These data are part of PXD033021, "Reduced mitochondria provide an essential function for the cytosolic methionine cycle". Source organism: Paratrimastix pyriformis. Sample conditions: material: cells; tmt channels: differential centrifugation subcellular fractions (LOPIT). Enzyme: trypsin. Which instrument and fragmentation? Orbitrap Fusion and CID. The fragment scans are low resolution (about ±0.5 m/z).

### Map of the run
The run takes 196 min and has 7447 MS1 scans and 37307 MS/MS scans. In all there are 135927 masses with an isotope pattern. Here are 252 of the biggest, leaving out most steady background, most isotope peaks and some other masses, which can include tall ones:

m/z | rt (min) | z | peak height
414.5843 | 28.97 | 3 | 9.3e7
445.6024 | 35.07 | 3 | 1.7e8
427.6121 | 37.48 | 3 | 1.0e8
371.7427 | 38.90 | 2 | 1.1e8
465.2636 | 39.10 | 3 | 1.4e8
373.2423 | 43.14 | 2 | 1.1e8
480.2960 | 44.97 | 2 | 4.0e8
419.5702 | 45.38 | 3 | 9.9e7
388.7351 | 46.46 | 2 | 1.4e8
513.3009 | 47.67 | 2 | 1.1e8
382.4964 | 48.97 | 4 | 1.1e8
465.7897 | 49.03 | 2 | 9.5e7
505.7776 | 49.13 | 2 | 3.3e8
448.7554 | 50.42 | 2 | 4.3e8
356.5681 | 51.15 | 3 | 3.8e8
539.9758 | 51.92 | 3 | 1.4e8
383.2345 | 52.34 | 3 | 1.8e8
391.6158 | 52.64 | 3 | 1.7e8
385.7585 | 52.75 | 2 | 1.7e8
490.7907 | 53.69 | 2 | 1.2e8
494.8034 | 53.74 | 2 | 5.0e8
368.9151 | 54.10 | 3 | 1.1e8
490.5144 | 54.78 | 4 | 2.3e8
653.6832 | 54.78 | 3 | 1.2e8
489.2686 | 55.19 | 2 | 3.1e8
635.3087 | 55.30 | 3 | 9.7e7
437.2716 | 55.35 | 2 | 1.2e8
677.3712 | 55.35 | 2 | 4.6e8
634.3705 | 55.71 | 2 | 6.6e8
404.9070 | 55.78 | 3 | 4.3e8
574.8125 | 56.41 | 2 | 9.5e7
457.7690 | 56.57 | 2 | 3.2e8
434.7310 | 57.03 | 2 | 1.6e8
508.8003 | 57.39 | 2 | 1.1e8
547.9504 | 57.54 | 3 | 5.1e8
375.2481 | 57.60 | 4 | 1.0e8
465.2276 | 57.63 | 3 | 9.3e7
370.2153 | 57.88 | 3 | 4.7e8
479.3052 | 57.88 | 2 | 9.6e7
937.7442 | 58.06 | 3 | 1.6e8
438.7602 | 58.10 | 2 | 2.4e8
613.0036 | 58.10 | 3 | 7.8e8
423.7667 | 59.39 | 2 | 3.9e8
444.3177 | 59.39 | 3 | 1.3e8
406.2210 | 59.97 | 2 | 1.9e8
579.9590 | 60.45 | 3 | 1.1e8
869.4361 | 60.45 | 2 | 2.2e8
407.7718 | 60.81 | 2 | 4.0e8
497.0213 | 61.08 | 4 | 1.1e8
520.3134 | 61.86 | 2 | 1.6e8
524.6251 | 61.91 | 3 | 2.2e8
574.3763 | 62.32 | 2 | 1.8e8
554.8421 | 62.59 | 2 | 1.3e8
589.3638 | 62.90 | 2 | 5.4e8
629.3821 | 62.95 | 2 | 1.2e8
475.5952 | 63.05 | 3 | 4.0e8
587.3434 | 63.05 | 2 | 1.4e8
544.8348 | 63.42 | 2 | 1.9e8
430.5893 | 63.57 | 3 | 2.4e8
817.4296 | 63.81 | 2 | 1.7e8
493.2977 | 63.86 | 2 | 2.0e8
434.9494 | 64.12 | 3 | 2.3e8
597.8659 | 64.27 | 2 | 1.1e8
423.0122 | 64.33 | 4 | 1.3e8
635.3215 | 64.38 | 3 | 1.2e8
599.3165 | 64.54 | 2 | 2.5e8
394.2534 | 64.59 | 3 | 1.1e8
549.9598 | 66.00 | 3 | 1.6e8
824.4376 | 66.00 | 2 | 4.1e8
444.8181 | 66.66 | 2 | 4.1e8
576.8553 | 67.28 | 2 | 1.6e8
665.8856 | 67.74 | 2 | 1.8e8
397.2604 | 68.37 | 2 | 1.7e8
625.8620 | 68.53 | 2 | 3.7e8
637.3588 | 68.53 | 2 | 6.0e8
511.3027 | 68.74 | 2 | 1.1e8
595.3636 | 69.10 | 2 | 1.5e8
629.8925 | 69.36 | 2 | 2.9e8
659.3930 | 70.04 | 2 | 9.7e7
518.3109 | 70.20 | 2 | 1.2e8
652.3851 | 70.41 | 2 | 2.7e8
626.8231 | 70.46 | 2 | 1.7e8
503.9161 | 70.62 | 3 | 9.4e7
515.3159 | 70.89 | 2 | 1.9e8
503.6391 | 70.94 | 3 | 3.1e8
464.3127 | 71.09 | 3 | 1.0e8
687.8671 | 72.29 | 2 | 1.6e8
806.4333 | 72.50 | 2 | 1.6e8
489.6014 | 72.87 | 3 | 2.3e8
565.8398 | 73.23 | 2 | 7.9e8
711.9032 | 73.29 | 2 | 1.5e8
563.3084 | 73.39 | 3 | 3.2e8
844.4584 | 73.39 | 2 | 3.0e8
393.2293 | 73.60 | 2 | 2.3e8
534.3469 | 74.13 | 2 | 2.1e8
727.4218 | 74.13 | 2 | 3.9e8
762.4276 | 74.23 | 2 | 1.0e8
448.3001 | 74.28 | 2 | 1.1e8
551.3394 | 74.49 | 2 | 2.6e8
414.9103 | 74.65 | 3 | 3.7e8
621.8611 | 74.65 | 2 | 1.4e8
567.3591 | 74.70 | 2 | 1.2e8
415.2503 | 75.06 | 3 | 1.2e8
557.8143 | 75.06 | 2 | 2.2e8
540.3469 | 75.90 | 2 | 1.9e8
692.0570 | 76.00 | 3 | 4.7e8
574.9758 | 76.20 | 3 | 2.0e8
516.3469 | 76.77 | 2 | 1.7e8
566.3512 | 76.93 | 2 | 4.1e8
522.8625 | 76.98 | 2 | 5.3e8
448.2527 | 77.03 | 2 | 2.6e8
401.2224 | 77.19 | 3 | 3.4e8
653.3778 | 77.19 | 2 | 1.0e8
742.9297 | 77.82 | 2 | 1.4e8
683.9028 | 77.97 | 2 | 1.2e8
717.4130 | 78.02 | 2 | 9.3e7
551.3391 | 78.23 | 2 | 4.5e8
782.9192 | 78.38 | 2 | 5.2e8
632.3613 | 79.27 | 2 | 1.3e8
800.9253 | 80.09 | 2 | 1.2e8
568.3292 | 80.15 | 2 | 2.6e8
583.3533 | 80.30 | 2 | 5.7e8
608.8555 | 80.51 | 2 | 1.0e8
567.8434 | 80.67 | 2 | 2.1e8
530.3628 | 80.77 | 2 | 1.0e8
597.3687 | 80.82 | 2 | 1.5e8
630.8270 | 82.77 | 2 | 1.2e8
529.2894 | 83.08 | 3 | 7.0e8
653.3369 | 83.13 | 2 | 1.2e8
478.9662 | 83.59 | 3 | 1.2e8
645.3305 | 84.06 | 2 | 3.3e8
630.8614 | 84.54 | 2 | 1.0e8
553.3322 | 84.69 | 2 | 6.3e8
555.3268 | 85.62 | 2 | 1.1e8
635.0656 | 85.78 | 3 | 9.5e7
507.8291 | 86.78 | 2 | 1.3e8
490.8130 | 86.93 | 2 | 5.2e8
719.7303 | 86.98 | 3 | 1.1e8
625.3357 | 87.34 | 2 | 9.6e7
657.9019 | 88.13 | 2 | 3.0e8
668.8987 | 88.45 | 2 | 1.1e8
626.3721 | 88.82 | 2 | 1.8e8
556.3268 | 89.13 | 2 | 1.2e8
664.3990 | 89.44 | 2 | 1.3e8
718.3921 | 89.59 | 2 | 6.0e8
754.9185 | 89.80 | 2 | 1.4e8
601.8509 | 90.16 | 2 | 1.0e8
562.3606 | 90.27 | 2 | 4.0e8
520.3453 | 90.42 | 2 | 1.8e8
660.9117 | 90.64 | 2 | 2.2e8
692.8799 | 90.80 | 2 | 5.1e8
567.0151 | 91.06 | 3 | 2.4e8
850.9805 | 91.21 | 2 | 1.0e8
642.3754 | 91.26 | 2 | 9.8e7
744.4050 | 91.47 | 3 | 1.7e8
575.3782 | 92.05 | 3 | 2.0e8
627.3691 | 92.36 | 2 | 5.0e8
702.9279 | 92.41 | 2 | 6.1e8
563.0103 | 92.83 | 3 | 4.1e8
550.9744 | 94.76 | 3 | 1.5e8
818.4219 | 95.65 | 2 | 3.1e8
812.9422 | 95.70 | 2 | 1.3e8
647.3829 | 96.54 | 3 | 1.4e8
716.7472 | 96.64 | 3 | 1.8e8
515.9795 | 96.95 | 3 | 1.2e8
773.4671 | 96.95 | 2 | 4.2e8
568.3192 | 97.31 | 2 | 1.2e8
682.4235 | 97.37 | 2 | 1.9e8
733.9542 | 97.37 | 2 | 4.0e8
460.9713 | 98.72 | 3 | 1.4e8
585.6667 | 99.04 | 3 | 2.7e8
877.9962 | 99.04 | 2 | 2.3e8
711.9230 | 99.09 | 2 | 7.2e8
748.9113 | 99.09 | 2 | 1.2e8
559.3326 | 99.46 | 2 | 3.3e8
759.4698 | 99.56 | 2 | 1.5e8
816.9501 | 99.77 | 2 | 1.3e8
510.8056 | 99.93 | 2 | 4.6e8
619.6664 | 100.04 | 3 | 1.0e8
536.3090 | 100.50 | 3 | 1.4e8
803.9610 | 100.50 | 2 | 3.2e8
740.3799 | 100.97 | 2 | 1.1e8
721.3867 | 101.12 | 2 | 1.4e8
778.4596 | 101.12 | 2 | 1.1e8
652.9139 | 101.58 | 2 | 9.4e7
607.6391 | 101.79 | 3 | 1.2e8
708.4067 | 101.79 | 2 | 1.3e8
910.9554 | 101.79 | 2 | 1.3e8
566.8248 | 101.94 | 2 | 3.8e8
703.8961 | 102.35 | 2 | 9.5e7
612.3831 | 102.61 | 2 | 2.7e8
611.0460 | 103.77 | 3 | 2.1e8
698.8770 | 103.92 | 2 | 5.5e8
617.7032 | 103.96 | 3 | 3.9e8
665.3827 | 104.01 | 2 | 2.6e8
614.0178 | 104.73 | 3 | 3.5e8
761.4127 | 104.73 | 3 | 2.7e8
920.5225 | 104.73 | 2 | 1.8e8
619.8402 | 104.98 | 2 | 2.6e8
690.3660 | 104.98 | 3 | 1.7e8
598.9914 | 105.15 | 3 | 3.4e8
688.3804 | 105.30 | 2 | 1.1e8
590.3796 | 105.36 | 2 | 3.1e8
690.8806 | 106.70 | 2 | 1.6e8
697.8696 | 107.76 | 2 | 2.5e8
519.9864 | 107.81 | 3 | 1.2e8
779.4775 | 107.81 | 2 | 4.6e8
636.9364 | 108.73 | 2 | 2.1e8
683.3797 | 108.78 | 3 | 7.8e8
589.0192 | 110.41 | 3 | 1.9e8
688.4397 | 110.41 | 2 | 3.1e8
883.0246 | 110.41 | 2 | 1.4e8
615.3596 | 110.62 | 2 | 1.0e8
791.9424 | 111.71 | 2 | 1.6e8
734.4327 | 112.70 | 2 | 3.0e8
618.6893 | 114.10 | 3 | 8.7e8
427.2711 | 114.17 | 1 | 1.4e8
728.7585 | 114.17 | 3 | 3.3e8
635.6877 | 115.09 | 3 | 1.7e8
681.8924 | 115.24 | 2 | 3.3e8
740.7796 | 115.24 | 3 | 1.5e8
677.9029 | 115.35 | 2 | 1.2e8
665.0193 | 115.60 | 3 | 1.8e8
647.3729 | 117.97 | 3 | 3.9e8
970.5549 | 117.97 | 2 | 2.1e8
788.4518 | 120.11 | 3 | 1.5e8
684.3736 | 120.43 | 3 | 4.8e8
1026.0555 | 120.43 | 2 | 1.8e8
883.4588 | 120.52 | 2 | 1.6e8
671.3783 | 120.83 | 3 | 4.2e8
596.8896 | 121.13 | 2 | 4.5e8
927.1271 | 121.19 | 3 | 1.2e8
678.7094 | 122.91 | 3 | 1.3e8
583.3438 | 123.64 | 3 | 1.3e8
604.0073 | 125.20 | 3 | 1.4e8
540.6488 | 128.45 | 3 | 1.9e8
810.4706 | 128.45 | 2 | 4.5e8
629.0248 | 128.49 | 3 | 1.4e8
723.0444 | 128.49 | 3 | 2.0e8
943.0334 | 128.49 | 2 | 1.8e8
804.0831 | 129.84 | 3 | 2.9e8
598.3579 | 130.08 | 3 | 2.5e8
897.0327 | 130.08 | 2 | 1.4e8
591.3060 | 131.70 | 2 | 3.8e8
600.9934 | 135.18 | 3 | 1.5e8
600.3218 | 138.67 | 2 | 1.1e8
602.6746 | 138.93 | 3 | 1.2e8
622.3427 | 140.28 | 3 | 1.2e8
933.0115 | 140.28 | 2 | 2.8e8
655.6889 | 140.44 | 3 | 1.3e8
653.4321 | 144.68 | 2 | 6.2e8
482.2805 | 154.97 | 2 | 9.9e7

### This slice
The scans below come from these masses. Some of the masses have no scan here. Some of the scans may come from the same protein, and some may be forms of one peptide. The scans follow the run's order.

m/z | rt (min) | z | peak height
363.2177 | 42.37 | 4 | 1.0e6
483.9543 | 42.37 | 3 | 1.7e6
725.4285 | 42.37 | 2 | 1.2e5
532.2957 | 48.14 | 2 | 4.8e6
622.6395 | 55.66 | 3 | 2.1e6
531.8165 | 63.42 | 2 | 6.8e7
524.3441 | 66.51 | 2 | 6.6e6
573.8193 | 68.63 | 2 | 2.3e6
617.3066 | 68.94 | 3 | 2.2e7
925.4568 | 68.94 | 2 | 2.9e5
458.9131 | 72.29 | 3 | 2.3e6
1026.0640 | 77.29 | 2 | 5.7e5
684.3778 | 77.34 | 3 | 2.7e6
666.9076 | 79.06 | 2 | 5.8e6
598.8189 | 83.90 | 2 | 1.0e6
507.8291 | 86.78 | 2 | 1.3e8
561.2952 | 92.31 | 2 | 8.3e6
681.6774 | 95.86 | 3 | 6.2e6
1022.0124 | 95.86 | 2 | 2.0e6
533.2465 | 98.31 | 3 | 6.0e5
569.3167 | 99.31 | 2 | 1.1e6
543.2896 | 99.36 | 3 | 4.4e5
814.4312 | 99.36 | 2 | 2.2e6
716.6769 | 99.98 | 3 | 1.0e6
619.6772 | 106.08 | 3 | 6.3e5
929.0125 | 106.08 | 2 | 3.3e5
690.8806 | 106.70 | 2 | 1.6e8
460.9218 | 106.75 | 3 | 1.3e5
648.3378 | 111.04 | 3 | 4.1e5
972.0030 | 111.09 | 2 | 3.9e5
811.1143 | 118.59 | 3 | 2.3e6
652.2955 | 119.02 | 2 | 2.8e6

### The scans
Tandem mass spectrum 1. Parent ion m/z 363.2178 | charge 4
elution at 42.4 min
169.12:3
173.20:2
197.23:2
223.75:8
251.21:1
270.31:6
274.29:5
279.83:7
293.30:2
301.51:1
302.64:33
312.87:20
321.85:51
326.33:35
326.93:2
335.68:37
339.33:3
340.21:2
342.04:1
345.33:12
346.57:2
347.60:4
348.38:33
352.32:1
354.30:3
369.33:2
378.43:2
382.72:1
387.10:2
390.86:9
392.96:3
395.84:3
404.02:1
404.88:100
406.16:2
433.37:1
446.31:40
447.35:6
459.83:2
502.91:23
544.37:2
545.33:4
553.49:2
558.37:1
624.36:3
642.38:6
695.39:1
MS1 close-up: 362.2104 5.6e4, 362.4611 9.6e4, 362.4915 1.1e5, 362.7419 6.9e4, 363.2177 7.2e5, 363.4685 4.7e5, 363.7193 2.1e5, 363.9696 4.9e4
Proposed peptide: (+229.16)-RGDHIPVTAVR, probability 99%
Peak annotations: y2 +VR = 274.29, y3 +A = 345.33, y4 +T = 446.31, y4^2 = 223.75, y5 +V = 545.33, y6 +P = 642.38, y6^2 = 321.85, y7^2 +I = 378.43, b3^2 +(+229.16)-RGD = 279.83, b4^2 +H = 348.38, b5^2 +I = 404.88, b6^3 +P = 302.64, b7^2 +V = 502.91, b7^3 = 335.68, y6-18^2 = 312.87, b5-18^2 = 395.84, b8-18^2 = 544.37, y4+i = 447.35

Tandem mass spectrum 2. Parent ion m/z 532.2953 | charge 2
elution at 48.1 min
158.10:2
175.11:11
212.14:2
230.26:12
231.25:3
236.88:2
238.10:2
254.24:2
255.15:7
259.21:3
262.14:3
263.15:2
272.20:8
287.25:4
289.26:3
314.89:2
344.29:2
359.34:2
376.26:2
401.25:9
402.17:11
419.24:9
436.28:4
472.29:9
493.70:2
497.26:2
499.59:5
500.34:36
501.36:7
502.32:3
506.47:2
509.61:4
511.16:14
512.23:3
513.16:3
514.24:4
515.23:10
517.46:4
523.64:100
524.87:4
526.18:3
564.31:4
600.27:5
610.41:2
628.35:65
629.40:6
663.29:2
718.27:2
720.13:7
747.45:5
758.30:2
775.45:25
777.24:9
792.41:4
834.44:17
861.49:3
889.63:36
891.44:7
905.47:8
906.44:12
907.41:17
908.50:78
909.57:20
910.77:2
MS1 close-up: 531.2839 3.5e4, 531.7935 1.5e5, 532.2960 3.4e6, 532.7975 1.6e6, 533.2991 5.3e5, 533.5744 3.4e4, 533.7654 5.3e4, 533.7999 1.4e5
Proposed peptide: (+229.16)-GGGVQFNR, probability 99%
Peak annotations: y1 +R = 175.11, y2 +N = 289.26, y3 +F = 436.28, y4 +Q = 564.31, y5 +V = 663.29, b1 +(+229.16)-G = 287.25, b2 +G = 344.29, b3 +G = 401.25, b4 +V = 500.34, b5 +Q = 628.35, b6 +F = 775.45, b7 +N = 889.63, y1-17 = 158.10, y2-17 = 272.20, y3-17 = 419.24, b5-18 = 610.41, a1 = 259.21, a4 = 472.29, a6 = 747.45, a7 = 861.49, parent-18^2 = 523.64, b4+i = 501.36, b5+i = 629.40

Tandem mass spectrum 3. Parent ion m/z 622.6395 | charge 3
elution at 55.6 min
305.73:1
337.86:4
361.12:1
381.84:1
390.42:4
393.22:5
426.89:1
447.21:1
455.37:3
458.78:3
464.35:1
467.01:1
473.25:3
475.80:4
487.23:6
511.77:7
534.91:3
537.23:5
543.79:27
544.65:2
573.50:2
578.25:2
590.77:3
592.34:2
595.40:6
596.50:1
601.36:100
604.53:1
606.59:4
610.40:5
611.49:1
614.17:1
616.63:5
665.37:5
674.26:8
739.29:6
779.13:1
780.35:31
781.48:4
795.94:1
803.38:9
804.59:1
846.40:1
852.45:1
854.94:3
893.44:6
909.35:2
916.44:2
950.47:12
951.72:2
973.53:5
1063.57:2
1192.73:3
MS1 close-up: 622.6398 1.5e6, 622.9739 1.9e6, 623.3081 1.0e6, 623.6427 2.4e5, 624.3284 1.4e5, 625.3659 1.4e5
Proposed peptide: (+229.16)-YANSDIGIEHM(+15.99)NTR, probability 99%
Peak annotations: y4 = 537.23, y5 +H = 674.26, y5^2 = 337.86, y6 +E = 803.38, y7 +I = 916.44, y7^2 = 458.78, y8 +G = 973.53, y8^2 = 487.23, y9^2 +I = 543.79, y10^2 +D = 601.36, b1 +(+229.16)-Y = 393.22, b3 +AN = 578.25, b5 +SD = 780.35, b6 +I = 893.44, b7 +G = 950.47, b7^2 = 475.80, b8 +I = 1063.57, b9 +E = 1192.73, y9-18^2 = 534.91, b5+i = 781.48

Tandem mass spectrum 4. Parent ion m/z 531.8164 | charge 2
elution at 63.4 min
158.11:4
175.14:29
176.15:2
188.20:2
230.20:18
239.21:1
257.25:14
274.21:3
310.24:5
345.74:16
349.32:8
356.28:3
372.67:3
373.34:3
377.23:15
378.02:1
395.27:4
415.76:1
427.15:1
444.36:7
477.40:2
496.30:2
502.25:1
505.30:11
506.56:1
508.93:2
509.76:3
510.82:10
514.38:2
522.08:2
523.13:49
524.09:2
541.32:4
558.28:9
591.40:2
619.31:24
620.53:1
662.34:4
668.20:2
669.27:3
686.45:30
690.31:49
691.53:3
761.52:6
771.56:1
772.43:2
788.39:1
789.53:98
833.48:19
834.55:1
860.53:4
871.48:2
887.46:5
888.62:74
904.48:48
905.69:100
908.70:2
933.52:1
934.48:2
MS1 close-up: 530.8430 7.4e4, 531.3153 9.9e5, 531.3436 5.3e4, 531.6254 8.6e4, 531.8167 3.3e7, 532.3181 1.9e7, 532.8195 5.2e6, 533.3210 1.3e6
Proposed peptide: (+229.16)-FQNAVVR, probability 99%
Peak annotations: y1 +R = 175.14, y2 +V = 274.21, y3 +V = 373.34, y4 +A = 444.36, y5 +N = 558.28, y6 +Q = 686.45, b1 +(+229.16)-F = 377.23, b2 +Q = 505.30, b3 +N = 619.31, b4 +A = 690.31, b5 +V = 789.53, b6 +V = 888.62, y1-17 = 158.11, y2-17 = 257.25, y3-17 = 356.28, y5-17 = 541.32, y6-17 = 669.27, b5-17 = 772.43, a1 = 349.32, a2 = 477.40, a4 = 662.34, a5 = 761.52, a6 = 860.53, parent-18^2 = 523.13

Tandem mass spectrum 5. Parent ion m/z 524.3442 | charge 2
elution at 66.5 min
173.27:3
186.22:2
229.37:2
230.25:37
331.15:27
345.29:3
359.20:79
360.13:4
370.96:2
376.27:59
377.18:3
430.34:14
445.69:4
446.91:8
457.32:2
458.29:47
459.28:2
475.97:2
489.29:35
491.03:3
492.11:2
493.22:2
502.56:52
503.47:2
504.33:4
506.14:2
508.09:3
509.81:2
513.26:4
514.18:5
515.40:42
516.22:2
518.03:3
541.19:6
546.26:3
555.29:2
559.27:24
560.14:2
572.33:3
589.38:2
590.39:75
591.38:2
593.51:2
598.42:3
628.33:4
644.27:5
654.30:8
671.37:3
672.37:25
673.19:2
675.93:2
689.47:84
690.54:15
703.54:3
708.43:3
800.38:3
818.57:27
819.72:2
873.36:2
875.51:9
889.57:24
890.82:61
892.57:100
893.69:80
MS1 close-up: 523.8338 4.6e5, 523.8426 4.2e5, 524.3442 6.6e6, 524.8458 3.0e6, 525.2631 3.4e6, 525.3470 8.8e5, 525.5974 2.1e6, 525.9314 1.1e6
Proposed peptide: unidentified

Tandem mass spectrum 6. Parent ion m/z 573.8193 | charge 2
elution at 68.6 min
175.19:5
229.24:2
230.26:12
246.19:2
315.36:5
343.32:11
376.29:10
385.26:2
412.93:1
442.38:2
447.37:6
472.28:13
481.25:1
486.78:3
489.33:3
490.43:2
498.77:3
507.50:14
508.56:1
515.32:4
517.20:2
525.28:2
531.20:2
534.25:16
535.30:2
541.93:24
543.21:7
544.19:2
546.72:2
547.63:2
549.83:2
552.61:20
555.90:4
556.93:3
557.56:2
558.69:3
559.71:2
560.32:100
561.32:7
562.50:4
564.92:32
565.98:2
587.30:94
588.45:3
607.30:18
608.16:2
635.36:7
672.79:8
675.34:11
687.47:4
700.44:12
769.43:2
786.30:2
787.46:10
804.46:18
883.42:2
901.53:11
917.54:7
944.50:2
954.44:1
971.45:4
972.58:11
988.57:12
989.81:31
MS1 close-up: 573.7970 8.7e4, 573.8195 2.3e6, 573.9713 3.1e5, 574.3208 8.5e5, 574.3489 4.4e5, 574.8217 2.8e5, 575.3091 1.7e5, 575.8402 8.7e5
Proposed peptide: (+229.16)-IEDLSNAR, probability 99%
Peak annotations: y1 +R = 175.19, y2 +A = 246.19, y4 +SN = 447.37, y5 +L = 560.32, y6 +D = 675.34, y7 +E = 804.46, b1 +(+229.16)-I = 343.32, b2 +E = 472.28, b3 +D = 587.30, b4 +L = 700.44, b5 +S = 787.46, b6 +N = 901.53, b7 +A = 972.58, y5-17 = 543.21, b5-18 = 769.43, b6-18 = 883.42, a1 = 315.36, parent-18^2 = 564.92, y5-17+i = 544.19, y5+i = 561.32, b3+i = 588.45

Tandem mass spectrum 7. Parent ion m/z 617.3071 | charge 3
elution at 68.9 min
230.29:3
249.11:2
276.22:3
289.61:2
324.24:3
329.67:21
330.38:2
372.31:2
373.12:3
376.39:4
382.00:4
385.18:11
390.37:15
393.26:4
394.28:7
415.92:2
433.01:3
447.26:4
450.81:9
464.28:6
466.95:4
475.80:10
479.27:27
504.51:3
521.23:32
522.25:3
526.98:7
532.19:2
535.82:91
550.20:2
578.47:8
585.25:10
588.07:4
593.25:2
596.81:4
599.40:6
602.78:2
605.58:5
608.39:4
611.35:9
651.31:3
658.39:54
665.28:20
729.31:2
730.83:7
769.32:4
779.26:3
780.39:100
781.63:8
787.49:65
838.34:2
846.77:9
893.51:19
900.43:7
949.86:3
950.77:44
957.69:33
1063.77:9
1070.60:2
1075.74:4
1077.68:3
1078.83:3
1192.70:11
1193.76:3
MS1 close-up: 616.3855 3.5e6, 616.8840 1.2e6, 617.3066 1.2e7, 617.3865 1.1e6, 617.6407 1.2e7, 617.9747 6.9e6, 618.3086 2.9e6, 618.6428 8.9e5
Against scan 3, this peptide measures about 16.00 Da lighter. The peaks in common include that scan's b1, b3, b5, b6, b7, b7^2, b8 and b9. Shifted by that mass, divided by the ion's charge: that scan's y4 to 521.23, y5 to 658.39, y5^2 to 329.67, y6 to 787.49, y7 to 900.43.
Proposed peptide: (+229.16)-YANSDIGIEHMNTR, probability 99%
Peak annotations: y2 +TR = 276.22, y3 +N = 390.37, y4 +M = 521.23, y5 +H = 658.39, y5^2 = 329.67, y6 +E = 787.49, y6^2 = 394.28, y7 +I = 900.43, y7^2 = 450.81, y8 +G = 957.69, y8^2 = 479.27, y9 +I = 1070.60, y9^2 = 535.82, b1 +(+229.16)-Y = 393.26, b2 +A = 464.28, b3 +N = 578.47, b5 +SD = 780.39, b6 +I = 893.51, b7 +G = 950.77, b7^2 = 475.80, b8 +I = 1063.77, b9 +E = 1192.70, b4 or b10^2 = 665.28, parent-18^3 = 611.35, y4+i = 522.25, b9+i = 1193.76

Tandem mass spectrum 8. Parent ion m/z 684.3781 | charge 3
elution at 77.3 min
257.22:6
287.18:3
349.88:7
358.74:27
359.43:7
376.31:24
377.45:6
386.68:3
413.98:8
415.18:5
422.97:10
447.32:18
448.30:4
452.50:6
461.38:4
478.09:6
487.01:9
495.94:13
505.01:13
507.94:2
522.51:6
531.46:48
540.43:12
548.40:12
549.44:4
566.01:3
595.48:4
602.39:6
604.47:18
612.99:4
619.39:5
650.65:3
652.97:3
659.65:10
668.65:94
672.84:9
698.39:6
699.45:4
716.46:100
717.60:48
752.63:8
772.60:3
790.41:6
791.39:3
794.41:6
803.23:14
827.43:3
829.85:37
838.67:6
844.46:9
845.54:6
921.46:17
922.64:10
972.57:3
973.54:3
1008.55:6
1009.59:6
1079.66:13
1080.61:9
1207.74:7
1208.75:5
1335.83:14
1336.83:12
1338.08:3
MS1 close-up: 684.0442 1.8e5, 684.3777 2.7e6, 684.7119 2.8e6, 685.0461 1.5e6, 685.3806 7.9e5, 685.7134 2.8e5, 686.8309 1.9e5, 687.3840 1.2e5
Proposed peptide: (+229.16)-LSTASTMSAQQPATAK(+229.16), probability 99%
Peak annotations: y1 +K(+229.16) = 376.31, y2 +A = 447.32, y3 +T = 548.40, y4 +A = 619.39, y5 +P = 716.46, y5^2 = 358.74, y6 +Q = 844.46, y6^2 = 422.97, y7 +Q = 972.57, y7^2 = 487.01, y8^2 +A = 522.51, y9^2 +S = 566.01, b3 +(+229.16)-LST = 531.46, b6 +AST = 790.41, b7 +M = 921.46, b8 +S = 1008.55, b8^2 = 505.01, b9 +A = 1079.66, b9^2 = 540.43, b10 +Q = 1207.74, b10^2 = 604.47, b11 +Q = 1335.83, b11^2 = 668.65, b13^2 +PA = 752.63, b14^2 +T = 803.23, b15^2 +A = 838.67, y5-18 = 698.39, y6-17 = 827.43, y11-18^2 = 672.84, b8-18^2 = 495.94, b10-18^2 = 595.48, b11-18^2 = 659.65, b15-18^2 = 829.85, y1+i = 377.45, y2+i = 448.30, y3+i = 549.44, y5+i = 717.60, b6+i = 791.39, y6+i = 845.54, b7+i = 922.64, b9+i = 1080.61, b10+i = 1208.75, b11+i = 1336.83

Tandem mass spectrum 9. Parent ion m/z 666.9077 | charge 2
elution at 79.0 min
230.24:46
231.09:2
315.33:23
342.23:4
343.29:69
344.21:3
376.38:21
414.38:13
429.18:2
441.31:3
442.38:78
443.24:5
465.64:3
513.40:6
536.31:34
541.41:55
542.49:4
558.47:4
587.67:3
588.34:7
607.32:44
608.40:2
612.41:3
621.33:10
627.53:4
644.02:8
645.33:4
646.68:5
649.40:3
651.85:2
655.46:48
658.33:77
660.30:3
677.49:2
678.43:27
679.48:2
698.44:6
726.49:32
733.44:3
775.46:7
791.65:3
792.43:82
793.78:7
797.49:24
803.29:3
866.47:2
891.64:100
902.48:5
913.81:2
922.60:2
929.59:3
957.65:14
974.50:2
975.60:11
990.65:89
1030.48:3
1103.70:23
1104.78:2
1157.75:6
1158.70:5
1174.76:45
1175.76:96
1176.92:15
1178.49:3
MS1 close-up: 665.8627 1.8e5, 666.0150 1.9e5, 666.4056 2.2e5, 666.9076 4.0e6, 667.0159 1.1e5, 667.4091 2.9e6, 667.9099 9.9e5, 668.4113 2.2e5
Proposed peptide: (+229.16)-LVVNAAC(+57.02)K(+229.16), probability 99%
Peak annotations: y1 +K(+229.16) = 376.38, y2 +C(+57.02) = 536.31, y3 +A = 607.32, y4 +A = 678.43, y5 +N = 792.43, y6 +V = 891.64, y7 +V = 990.65, b1 +(+229.16)-L = 343.29, b2 +V = 442.38, b3 +V = 541.41, b4 +N = 655.46, b5 +A = 726.49, b6 +A = 797.49, b7 +C(+57.02) = 957.65, y5-17 = 775.46, a1 = 315.33, a2 = 414.38, a3 = 513.40, a4 = 627.53, a7 = 929.59, parent-18^2 = 658.33, b2+i = 443.24, b3+i = 542.49, y3+i = 608.40, y4+i = 679.48

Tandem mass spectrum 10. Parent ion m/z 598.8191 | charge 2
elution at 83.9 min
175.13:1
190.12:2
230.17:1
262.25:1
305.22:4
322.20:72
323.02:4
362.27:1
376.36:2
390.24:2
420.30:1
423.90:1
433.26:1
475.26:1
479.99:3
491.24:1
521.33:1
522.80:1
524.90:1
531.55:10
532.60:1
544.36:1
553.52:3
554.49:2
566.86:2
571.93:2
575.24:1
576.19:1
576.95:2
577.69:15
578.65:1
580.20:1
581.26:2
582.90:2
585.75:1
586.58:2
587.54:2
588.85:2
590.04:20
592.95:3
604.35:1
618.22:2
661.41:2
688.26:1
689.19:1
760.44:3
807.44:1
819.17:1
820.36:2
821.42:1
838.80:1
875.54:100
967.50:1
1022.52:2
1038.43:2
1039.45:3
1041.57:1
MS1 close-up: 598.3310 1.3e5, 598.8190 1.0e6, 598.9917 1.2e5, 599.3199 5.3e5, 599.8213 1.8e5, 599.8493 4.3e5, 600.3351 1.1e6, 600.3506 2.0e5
Proposed peptide: (+229.16)-C(+57.02)TIGVDFR, probability 99%
Peak annotations: y2 +FR = 322.20, b5 = 760.44, b6 +D = 875.54, y2-17 = 305.22, parent-18^2 = 590.04

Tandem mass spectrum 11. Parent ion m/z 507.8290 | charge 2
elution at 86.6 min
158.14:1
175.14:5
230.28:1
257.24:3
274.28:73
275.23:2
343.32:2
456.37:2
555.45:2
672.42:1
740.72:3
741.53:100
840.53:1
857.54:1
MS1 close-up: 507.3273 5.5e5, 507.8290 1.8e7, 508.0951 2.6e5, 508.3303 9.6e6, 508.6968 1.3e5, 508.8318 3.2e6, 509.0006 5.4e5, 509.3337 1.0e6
Proposed peptide: (+229.16)-LIVADVR, probability 99%
Peak annotations: y1 +R = 175.14, y2 +V = 274.28, y6 = 672.42, b1 +(+229.16)-L = 343.32, b2 +I = 456.37, b3 +V = 555.45, b5 +AD = 741.53, b6 +V = 840.53, y1-17 = 158.14, y2-17 = 257.24

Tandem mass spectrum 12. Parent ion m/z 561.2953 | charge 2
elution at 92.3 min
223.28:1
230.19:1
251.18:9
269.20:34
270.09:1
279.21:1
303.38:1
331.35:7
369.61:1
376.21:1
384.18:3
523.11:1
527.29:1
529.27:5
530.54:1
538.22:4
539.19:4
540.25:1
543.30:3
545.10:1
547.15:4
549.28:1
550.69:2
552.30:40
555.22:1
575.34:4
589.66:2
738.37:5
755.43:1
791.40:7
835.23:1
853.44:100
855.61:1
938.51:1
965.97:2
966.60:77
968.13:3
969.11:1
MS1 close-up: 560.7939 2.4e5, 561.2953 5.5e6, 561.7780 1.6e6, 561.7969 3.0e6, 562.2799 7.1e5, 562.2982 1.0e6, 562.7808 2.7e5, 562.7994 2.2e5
Proposed peptide: (+229.16)-TPFYDLH, probability 99%
Peak annotations: y2 +LH = 269.20, y3 +D = 384.18, y6 +PFY = 791.40, b1 +(+229.16)-T = 331.35, b3 +PF = 575.34, b4 +Y = 738.37, b5 +D = 853.44, b6 +L = 966.60, y2-18 = 251.18, y4-18 = 529.27, parent-18^2 = 552.30

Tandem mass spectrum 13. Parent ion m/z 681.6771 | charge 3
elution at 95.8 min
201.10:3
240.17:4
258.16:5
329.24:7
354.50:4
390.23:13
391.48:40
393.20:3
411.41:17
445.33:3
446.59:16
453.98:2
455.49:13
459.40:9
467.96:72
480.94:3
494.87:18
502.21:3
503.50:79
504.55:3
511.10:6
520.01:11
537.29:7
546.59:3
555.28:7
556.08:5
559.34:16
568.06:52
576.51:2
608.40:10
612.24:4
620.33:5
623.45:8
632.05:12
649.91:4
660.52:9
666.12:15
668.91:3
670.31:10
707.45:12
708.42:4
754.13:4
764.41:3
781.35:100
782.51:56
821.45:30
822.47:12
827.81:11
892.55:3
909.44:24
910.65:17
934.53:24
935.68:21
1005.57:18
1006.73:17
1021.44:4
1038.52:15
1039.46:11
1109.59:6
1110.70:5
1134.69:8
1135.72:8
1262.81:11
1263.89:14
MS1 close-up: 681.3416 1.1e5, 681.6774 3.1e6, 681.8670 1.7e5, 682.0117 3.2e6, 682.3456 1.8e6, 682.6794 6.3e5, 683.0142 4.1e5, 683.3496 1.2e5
Proposed peptide: (+229.16)-YTNVNLAEQPFM(+15.99)SQR, probability 99%
Peak annotations: y3 +SQR = 390.23, y4 +M(+15.99) = 537.29, y6 +PF = 781.35, y6^2 = 391.48, y7 +Q = 909.44, y7^2 = 455.49, y8 +E = 1038.52, y8^2 = 520.01, y9 +A = 1109.59, y9^2 = 555.28, y11^2 +NL = 668.91, b1 +(+229.16)-Y = 393.20, b3 +TN = 608.40, b4 +V = 707.45, b5 +N = 821.45, b5^2 = 411.41, b6 +L = 934.53, b6^2 = 467.96, b7 +A = 1005.57, b7^2 = 503.50, b8 +E = 1134.69, b8^2 = 568.06, b9 +Q = 1262.81, b9^2 = 632.05, b11^2 +PF = 754.13, b12^2 +M(+15.99) = 827.81, y6-17 = 764.41, y8-17 = 1021.44, b4+i = 708.42, y6+i = 782.51, b5+i = 822.47, y8+i = 1039.46, y9+i = 1110.70

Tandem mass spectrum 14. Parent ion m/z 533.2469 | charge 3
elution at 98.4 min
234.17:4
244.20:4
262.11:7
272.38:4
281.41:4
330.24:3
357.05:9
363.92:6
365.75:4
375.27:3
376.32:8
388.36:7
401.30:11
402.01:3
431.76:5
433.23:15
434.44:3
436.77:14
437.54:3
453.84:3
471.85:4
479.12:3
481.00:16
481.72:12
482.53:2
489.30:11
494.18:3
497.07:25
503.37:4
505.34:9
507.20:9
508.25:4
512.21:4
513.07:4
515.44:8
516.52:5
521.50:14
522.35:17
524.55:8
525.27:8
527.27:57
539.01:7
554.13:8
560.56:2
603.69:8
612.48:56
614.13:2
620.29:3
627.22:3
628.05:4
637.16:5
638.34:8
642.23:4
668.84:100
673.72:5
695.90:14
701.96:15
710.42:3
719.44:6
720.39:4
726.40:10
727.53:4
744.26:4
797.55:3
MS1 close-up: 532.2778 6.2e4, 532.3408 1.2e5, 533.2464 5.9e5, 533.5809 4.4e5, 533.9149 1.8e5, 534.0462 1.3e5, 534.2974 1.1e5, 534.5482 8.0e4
Proposed peptide: C(+57.02)TIFDVSHMGQFR, probability 99%
Peak annotations: y4 = 507.20, y5 +M = 638.34, y8^2 +VSH = 481.72, y10^2 +FD = 612.48, y11^2 +I = 668.84, b2 +C(+57.02)T = 262.11, b3 +I = 375.27, b4 +F = 522.35, b5 +D = 637.16, b8^2 +VSH = 481.00, y3-17 = 433.23, y4-18 = 489.30, b3-18 = 357.05, parent-18^3 = 527.27

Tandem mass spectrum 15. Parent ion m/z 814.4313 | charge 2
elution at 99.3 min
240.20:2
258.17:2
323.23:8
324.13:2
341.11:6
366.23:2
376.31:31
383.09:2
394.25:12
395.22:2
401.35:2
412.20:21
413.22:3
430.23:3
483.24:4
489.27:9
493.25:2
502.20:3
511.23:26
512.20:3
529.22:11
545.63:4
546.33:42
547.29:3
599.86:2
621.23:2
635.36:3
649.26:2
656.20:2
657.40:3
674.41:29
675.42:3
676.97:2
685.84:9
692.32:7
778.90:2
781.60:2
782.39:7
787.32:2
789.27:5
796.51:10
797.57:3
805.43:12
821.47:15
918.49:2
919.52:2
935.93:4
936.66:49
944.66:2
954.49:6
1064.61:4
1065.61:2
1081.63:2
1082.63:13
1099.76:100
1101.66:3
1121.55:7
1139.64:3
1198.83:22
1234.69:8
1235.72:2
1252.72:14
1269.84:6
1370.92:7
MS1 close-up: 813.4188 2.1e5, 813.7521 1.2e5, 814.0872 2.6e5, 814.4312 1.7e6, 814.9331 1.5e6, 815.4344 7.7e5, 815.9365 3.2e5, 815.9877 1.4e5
Proposed peptide: EQTAVYDFQGLK(+229.16), probability 99%
Peak annotations: y1 +K(+229.16) = 376.31, y2 +L = 489.27, y3 +G = 546.33, y5 +FQ = 821.47, y6 +D = 936.66, y7 +Y = 1099.76, y8 +V = 1198.83, y8^2 = 599.86, y9 +A = 1269.84, y9^2 = 635.36, y10 +T = 1370.92, y10^2 = 685.84, b2 +EQ = 258.17, b4 +TA = 430.23, b5 +V = 529.22, b6 +Y = 692.32, b8 +DF = 954.49, b9 +Q = 1082.63, b10 +G = 1139.64, b11 +L = 1252.72, y4-17 = 657.40, y6-18 = 918.49, y7-18 = 1081.63, b2-18 = 240.20, b3-18 = 341.11, b4-18 = 412.20, b5-18 = 511.23, b7-18 = 789.27, b9-18 = 1064.61, b10-18 = 1121.55, b11-18 = 1234.69, y4 or b6-18 = 674.41, parent-18^2 = 805.43, y3+i = 547.29

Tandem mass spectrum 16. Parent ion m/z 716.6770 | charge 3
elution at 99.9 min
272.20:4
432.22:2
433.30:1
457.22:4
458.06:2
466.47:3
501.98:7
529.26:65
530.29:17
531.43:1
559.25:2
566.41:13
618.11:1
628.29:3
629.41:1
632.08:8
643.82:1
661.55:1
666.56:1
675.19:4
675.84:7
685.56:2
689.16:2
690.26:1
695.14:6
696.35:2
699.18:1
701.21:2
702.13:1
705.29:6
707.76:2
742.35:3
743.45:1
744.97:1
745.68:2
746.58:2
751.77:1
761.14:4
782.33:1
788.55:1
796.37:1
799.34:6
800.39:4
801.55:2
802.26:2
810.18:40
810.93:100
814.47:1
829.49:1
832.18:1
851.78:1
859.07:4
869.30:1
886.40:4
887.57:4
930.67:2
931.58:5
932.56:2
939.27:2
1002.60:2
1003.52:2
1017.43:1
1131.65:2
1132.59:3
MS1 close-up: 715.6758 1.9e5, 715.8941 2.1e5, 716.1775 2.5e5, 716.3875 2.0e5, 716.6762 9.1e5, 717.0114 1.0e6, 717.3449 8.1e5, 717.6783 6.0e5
Proposed peptide: (+229.16)-NNTWSVAEMSGNVPC(+57.02)PR, probability 99%
Peak annotations: y2 +PR = 272.20, y3 +C(+57.02) = 432.22, y4 +P = 529.26, y5 +V = 628.29, y6 +N = 742.35, y7 +G = 799.34, y8 +S = 886.40, b6 = 931.58, b7 +A = 1002.60, b8 +E = 1131.65, b8^2 = 566.41, b13^2 = 810.18, b14^2 +P = 859.07, y4+i = 530.29, y5+i = 629.41, y6+i = 743.45, y7+i = 800.39, b6+i = 932.56

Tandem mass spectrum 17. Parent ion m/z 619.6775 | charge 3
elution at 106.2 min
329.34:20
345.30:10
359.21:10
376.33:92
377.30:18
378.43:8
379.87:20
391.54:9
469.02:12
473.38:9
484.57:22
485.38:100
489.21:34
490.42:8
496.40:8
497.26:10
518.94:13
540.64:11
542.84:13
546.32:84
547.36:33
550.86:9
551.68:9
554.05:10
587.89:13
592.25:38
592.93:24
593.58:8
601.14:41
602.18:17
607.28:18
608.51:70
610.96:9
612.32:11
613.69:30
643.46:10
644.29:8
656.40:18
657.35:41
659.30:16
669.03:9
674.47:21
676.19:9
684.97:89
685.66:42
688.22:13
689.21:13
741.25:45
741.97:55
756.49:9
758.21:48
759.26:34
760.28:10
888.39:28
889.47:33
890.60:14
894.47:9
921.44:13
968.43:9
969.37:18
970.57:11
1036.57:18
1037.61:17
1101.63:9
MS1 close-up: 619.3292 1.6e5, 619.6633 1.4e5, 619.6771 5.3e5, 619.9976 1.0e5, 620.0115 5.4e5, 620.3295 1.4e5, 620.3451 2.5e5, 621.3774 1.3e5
Against scan 15, the neutral mass is about 229.16 Da heavier. Shared peaks include that scan's y1, y2, y3 and y10^2. Moved by the same mass: scan 15's b4 to 659.30, b5 to 758.21, b6 to 921.44.
Proposed peptide: (+229.16)-EQTAVYDFQGLK(+229.16), probability 99%
Peak annotations: y1 +K(+229.16) = 376.33, y2 +L = 489.21, y3 +G = 546.32, y4 +Q = 674.47, y10^2 = 685.66, b1 +(+229.16)-E = 359.21, b4 +QTA = 659.30, b5 +V = 758.21, b6 +Y = 921.44, b7 +D = 1036.57, b7^2 = 518.94, b8^2 +F = 592.25, b10^2 +QG = 684.97, b9^2 or y4-18 = 656.40, parent-18^3 = 613.69, y1+i = 377.30, y3+i = 547.36

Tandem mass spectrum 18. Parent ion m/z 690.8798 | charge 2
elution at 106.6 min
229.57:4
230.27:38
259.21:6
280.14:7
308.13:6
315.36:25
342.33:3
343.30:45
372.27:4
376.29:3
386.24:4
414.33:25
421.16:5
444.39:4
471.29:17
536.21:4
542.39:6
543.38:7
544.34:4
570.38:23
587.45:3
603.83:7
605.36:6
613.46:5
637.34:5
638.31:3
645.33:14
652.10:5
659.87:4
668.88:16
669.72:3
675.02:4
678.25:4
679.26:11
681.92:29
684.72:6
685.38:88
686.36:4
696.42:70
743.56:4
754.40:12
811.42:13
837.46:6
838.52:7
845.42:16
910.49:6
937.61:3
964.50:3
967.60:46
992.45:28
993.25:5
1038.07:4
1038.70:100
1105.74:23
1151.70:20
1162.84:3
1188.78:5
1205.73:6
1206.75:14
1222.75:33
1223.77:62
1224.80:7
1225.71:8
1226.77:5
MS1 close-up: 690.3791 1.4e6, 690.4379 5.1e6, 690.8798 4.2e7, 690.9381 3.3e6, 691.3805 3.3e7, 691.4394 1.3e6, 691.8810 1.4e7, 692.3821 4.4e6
Proposed peptide: (+229.16)-IAGVDC(+57.02)FITR, probability 99%
Peak annotations: y4 = 536.21, y5 +C(+57.02) = 696.42, y6 +D = 811.42, y7 +V = 910.49, y8 +G = 967.60, y9 +A = 1038.70, b1 +(+229.16)-I = 343.30, b2 +A = 414.33, b3 +G = 471.29, b4 +V = 570.38, b5 +D = 685.38, b6 +C(+57.02) = 845.42, b7 +F = 992.45, b8 +I = 1105.74, b9 +T = 1206.75, y2-17 = 259.21, y3-17 = 372.27, y5-18 = 678.25, y5-17 = 679.26, b9-18 = 1188.78, a1 = 315.36, a2 = 386.24, a4 = 542.39, parent-18^2 = 681.92, b5+i = 686.36, b7+i = 993.25

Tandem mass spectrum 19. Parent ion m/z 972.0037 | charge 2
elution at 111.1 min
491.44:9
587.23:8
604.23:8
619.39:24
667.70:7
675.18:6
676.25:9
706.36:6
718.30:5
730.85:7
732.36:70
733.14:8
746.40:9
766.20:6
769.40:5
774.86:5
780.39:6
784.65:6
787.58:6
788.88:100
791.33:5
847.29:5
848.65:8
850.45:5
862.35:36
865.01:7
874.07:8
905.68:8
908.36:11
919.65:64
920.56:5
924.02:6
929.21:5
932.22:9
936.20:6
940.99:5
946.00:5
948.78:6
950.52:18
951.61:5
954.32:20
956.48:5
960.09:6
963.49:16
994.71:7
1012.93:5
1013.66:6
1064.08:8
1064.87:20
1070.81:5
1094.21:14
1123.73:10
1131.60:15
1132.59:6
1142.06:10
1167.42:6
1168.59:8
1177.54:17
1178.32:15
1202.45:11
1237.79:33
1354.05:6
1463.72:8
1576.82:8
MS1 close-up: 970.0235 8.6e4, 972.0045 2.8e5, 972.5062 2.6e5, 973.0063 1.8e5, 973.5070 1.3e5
Proposed peptide: (+229.16)-K(+229.16)FMEENPEIFNS, probability 95%
Peak annotations: b1 +(+229.16)-K(+229.16) = 587.23, b4 +FME = 994.71, b5 +E = 1123.73, b6 +N = 1237.79, b6^2 = 619.39, b8 +PE = 1463.72, b8^2 = 732.36, b9 +I = 1576.82, b9^2 = 788.88, b10^2 +F = 862.35, b11^2 +N = 919.65, b3-17 = 848.65

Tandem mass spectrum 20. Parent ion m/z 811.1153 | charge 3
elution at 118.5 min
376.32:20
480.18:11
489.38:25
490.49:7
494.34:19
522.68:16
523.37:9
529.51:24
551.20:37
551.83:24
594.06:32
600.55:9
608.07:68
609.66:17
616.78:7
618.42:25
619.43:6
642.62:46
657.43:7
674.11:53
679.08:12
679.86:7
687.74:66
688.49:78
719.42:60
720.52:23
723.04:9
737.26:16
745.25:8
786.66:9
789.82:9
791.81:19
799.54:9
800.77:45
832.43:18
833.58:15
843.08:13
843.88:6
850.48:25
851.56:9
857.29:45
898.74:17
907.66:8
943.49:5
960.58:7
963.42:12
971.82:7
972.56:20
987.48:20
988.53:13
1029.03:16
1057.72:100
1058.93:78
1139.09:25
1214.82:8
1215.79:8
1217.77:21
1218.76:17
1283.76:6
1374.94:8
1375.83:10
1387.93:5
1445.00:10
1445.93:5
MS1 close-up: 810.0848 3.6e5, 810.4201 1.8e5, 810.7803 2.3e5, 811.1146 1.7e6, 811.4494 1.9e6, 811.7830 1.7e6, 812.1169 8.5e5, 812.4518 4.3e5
Proposed peptide: (+229.16)-TVFC(+57.02)LHGGLC(+57.02)PQLTELK(+229.16), probability 99%
Peak annotations: y1 +K(+229.16) = 376.32, y2 +L = 489.38, y3 +E = 618.42, y4 +T = 719.42, y6 +QL = 960.58, y7 +P = 1057.72, y7^2 = 529.51, y8 +C(+57.02) = 1217.77, y8^2 = 609.66, y10 +GL = 1387.93, y11^2 +G = 723.04, b4 = 737.26, b5 +L = 850.48, b6 +H = 987.48, b6^2 = 494.34, b8^2 +GG = 551.20, b9 +L = 1214.82, b9^2 = 608.07, b10^2 +C(+57.02) = 687.74, b12^2 +PQ = 800.77, b13^2 +L = 857.29, b14^2 +T = 907.66, b15^2 +E = 971.82, b16^2 +L = 1029.03, y6-17 = 943.49, b10-18^2 = 679.08, y8-18^2 or y3-18 = 600.55, b5-18 or y5 = 832.43, y2+i = 490.49, y3+i = 619.43, y4+i = 720.52, b5+i = 851.56, b6+i = 988.53, y8+i = 1218.76

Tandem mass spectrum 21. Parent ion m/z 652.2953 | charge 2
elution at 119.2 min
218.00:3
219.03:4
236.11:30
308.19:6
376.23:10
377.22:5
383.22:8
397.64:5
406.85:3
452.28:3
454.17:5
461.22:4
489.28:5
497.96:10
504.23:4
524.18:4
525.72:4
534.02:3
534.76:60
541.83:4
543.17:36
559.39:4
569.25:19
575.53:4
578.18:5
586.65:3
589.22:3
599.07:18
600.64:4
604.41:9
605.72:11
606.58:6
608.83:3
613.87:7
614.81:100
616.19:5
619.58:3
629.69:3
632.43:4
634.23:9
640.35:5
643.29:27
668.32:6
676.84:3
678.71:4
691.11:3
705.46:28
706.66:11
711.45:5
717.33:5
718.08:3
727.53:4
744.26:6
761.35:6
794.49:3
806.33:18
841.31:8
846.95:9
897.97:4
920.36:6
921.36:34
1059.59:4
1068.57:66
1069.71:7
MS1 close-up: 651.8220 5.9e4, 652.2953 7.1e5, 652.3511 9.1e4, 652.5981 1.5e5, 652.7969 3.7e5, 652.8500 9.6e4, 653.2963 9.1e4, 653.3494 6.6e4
Proposed peptide: (+229.16)-FGGDVTDFC(+57.02)G, probability 99%
Peak annotations: y2 +C(+57.02)G = 236.11, y3 +F = 383.22, y4 +D = 497.96, y5 +T = 599.07, b5 = 705.46, b6 +T = 806.33, b7 +D = 921.36, b8 +F = 1068.57, y2-18 = 218.00, parent-18^2 = 643.29, b8+i = 1069.71

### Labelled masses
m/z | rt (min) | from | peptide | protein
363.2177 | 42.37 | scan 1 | (+229.16)-RGDHIPVTAVR | Serine/threonine-protein phosphatase PP1 isozyme 9 (A0ABQ8UUX6)
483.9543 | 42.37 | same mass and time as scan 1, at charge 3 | (+229.16)-RGDHIPVTAVR | Serine/threonine-protein phosphatase PP1 isozyme 9 (A0ABQ8UUX6)
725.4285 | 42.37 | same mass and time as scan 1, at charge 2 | (+229.16)-RGDHIPVTAVR | Serine/threonine-protein phosphatase PP1 isozyme 9 (A0ABQ8UUX6)
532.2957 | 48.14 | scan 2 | (+229.16)-GGGVQFNR | Serine/threonine-protein phosphatase PP1 isozyme 9 (A0ABQ8UUX6)
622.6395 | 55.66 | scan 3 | (+229.16)-YANSDIGIEHM(+15.99)NTR | Aminomethyltransferase (A0ABQ8U2Y0)
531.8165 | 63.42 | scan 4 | (+229.16)-FQNAVVR | Aminomethyltransferase (A0ABQ8U2Y0)
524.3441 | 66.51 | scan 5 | unknown | -
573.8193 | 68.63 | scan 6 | (+229.16)-IEDLSNAR | Aminomethyltransferase (A0ABQ8U2Y0)
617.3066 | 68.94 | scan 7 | (+229.16)-YANSDIGIEHMNTR | Aminomethyltransferase (A0ABQ8U2Y0)
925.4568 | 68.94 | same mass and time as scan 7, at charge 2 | (+229.16)-YANSDIGIEHMNTR | Aminomethyltransferase (A0ABQ8U2Y0)
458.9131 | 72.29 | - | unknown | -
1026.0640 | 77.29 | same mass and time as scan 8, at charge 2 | (+229.16)-LSTASTMSAQQPATAK(+229.16) | Serine/threonine-protein phosphatase PP1 isozyme 9 (A0ABQ8UUX6)
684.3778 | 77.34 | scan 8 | (+229.16)-LSTASTMSAQQPATAK(+229.16) | Serine/threonine-protein phosphatase PP1 isozyme 9 (A0ABQ8UUX6)
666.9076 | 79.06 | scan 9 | (+229.16)-LVVNAAC(+57.02)K(+229.16) | Aminomethyltransferase (A0ABQ8U2Y0)
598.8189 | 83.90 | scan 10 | (+229.16)-C(+57.02)TIGVDFR | GTP-binding protein YPTM1 (A0ABQ8U6T4)
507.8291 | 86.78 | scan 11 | (+229.16)-LIVADVR | Aminomethyltransferase (A0ABQ8U2Y0)
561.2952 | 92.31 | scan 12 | (+229.16)-TPFYDLH | Aminomethyltransferase (A0ABQ8U2Y0)
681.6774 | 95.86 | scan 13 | (+229.16)-YTNVNLAEQPFM(+15.99)SQR | Aminomethyltransferase (A0ABQ8U2Y0)
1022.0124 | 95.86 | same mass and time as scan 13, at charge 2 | (+229.16)-YTNVNLAEQPFM(+15.99)SQR | Aminomethyltransferase (A0ABQ8U2Y0)
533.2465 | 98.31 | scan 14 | C(+57.02)TIFDVSHMGQFR | Aminomethyltransferase (A0ABQ8U2Y0)
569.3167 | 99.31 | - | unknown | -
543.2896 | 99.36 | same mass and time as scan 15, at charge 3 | EQTAVYDFQGLK(+229.16) | Aminomethyltransferase (A0ABQ8U2Y0)
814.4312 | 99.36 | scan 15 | EQTAVYDFQGLK(+229.16) | Aminomethyltransferase (A0ABQ8U2Y0)
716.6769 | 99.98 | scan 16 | (+229.16)-NNTWSVAEMSGNVPC(+57.02)PR | Serine/threonine-protein phosphatase PP1 isozyme 9 (A0ABQ8UUX6)
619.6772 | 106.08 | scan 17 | (+229.16)-EQTAVYDFQGLK(+229.16) | Aminomethyltransferase (A0ABQ8U2Y0)
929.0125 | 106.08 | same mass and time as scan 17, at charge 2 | (+229.16)-EQTAVYDFQGLK(+229.16) | Aminomethyltransferase (A0ABQ8U2Y0)
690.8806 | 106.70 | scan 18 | (+229.16)-IAGVDC(+57.02)FITR | Aminomethyltransferase (A0ABQ8U2Y0)
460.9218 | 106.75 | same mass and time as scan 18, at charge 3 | (+229.16)-IAGVDC(+57.02)FITR | Aminomethyltransferase (A0ABQ8U2Y0)
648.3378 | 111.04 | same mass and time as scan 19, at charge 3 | (+229.16)-K(+229.16)FMEENPEIFNS | GTP-binding protein YPTM1 (A0ABQ8U6T4)
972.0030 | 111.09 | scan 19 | (+229.16)-K(+229.16)FMEENPEIFNS | GTP-binding protein YPTM1 (A0ABQ8U6T4)
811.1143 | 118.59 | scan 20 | (+229.16)-TVFC(+57.02)LHGGLC(+57.02)PQLTELK(+229.16) | Serine/threonine-protein phosphatase PP1 isozyme 9 (A0ABQ8UUX6)
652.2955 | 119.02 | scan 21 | (+229.16)-FGGDVTDFC(+57.02)G | Aminomethyltransferase (A0ABQ8U2Y0)

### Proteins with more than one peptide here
- Scans 1, 2, 8, 16 and 20: 5 peptides of Serine/threonine-protein phosphatase PP1 isozyme 9 (PAPYR_125, A0ABQ8UUX6). These scans cover residues 306-322, 403-413, 437-452, 605-621 and 666-673 of its 875 residues.
- Scans 3, 4, 6, 7, 9, 11, 12, 13, 14, 15, 17, 18 and 21: 11 peptides of Aminomethyltransferase (PAPYR_11848, A0ABQ8U2Y0). These scans cover residues 75-81, 84-93, 100-113, 116-128, 141-147, 181-188, 211-218, 235-249, 253-262, 375-386 and 428-434 of its 459 residues.
- Scans 10 and 19: 2 peptides of GTP-binding protein YPTM1 (PAPYR_11336, A0ABQ8U6T4). These scans cover residues 96-103 and 228-239 of its 239 residues.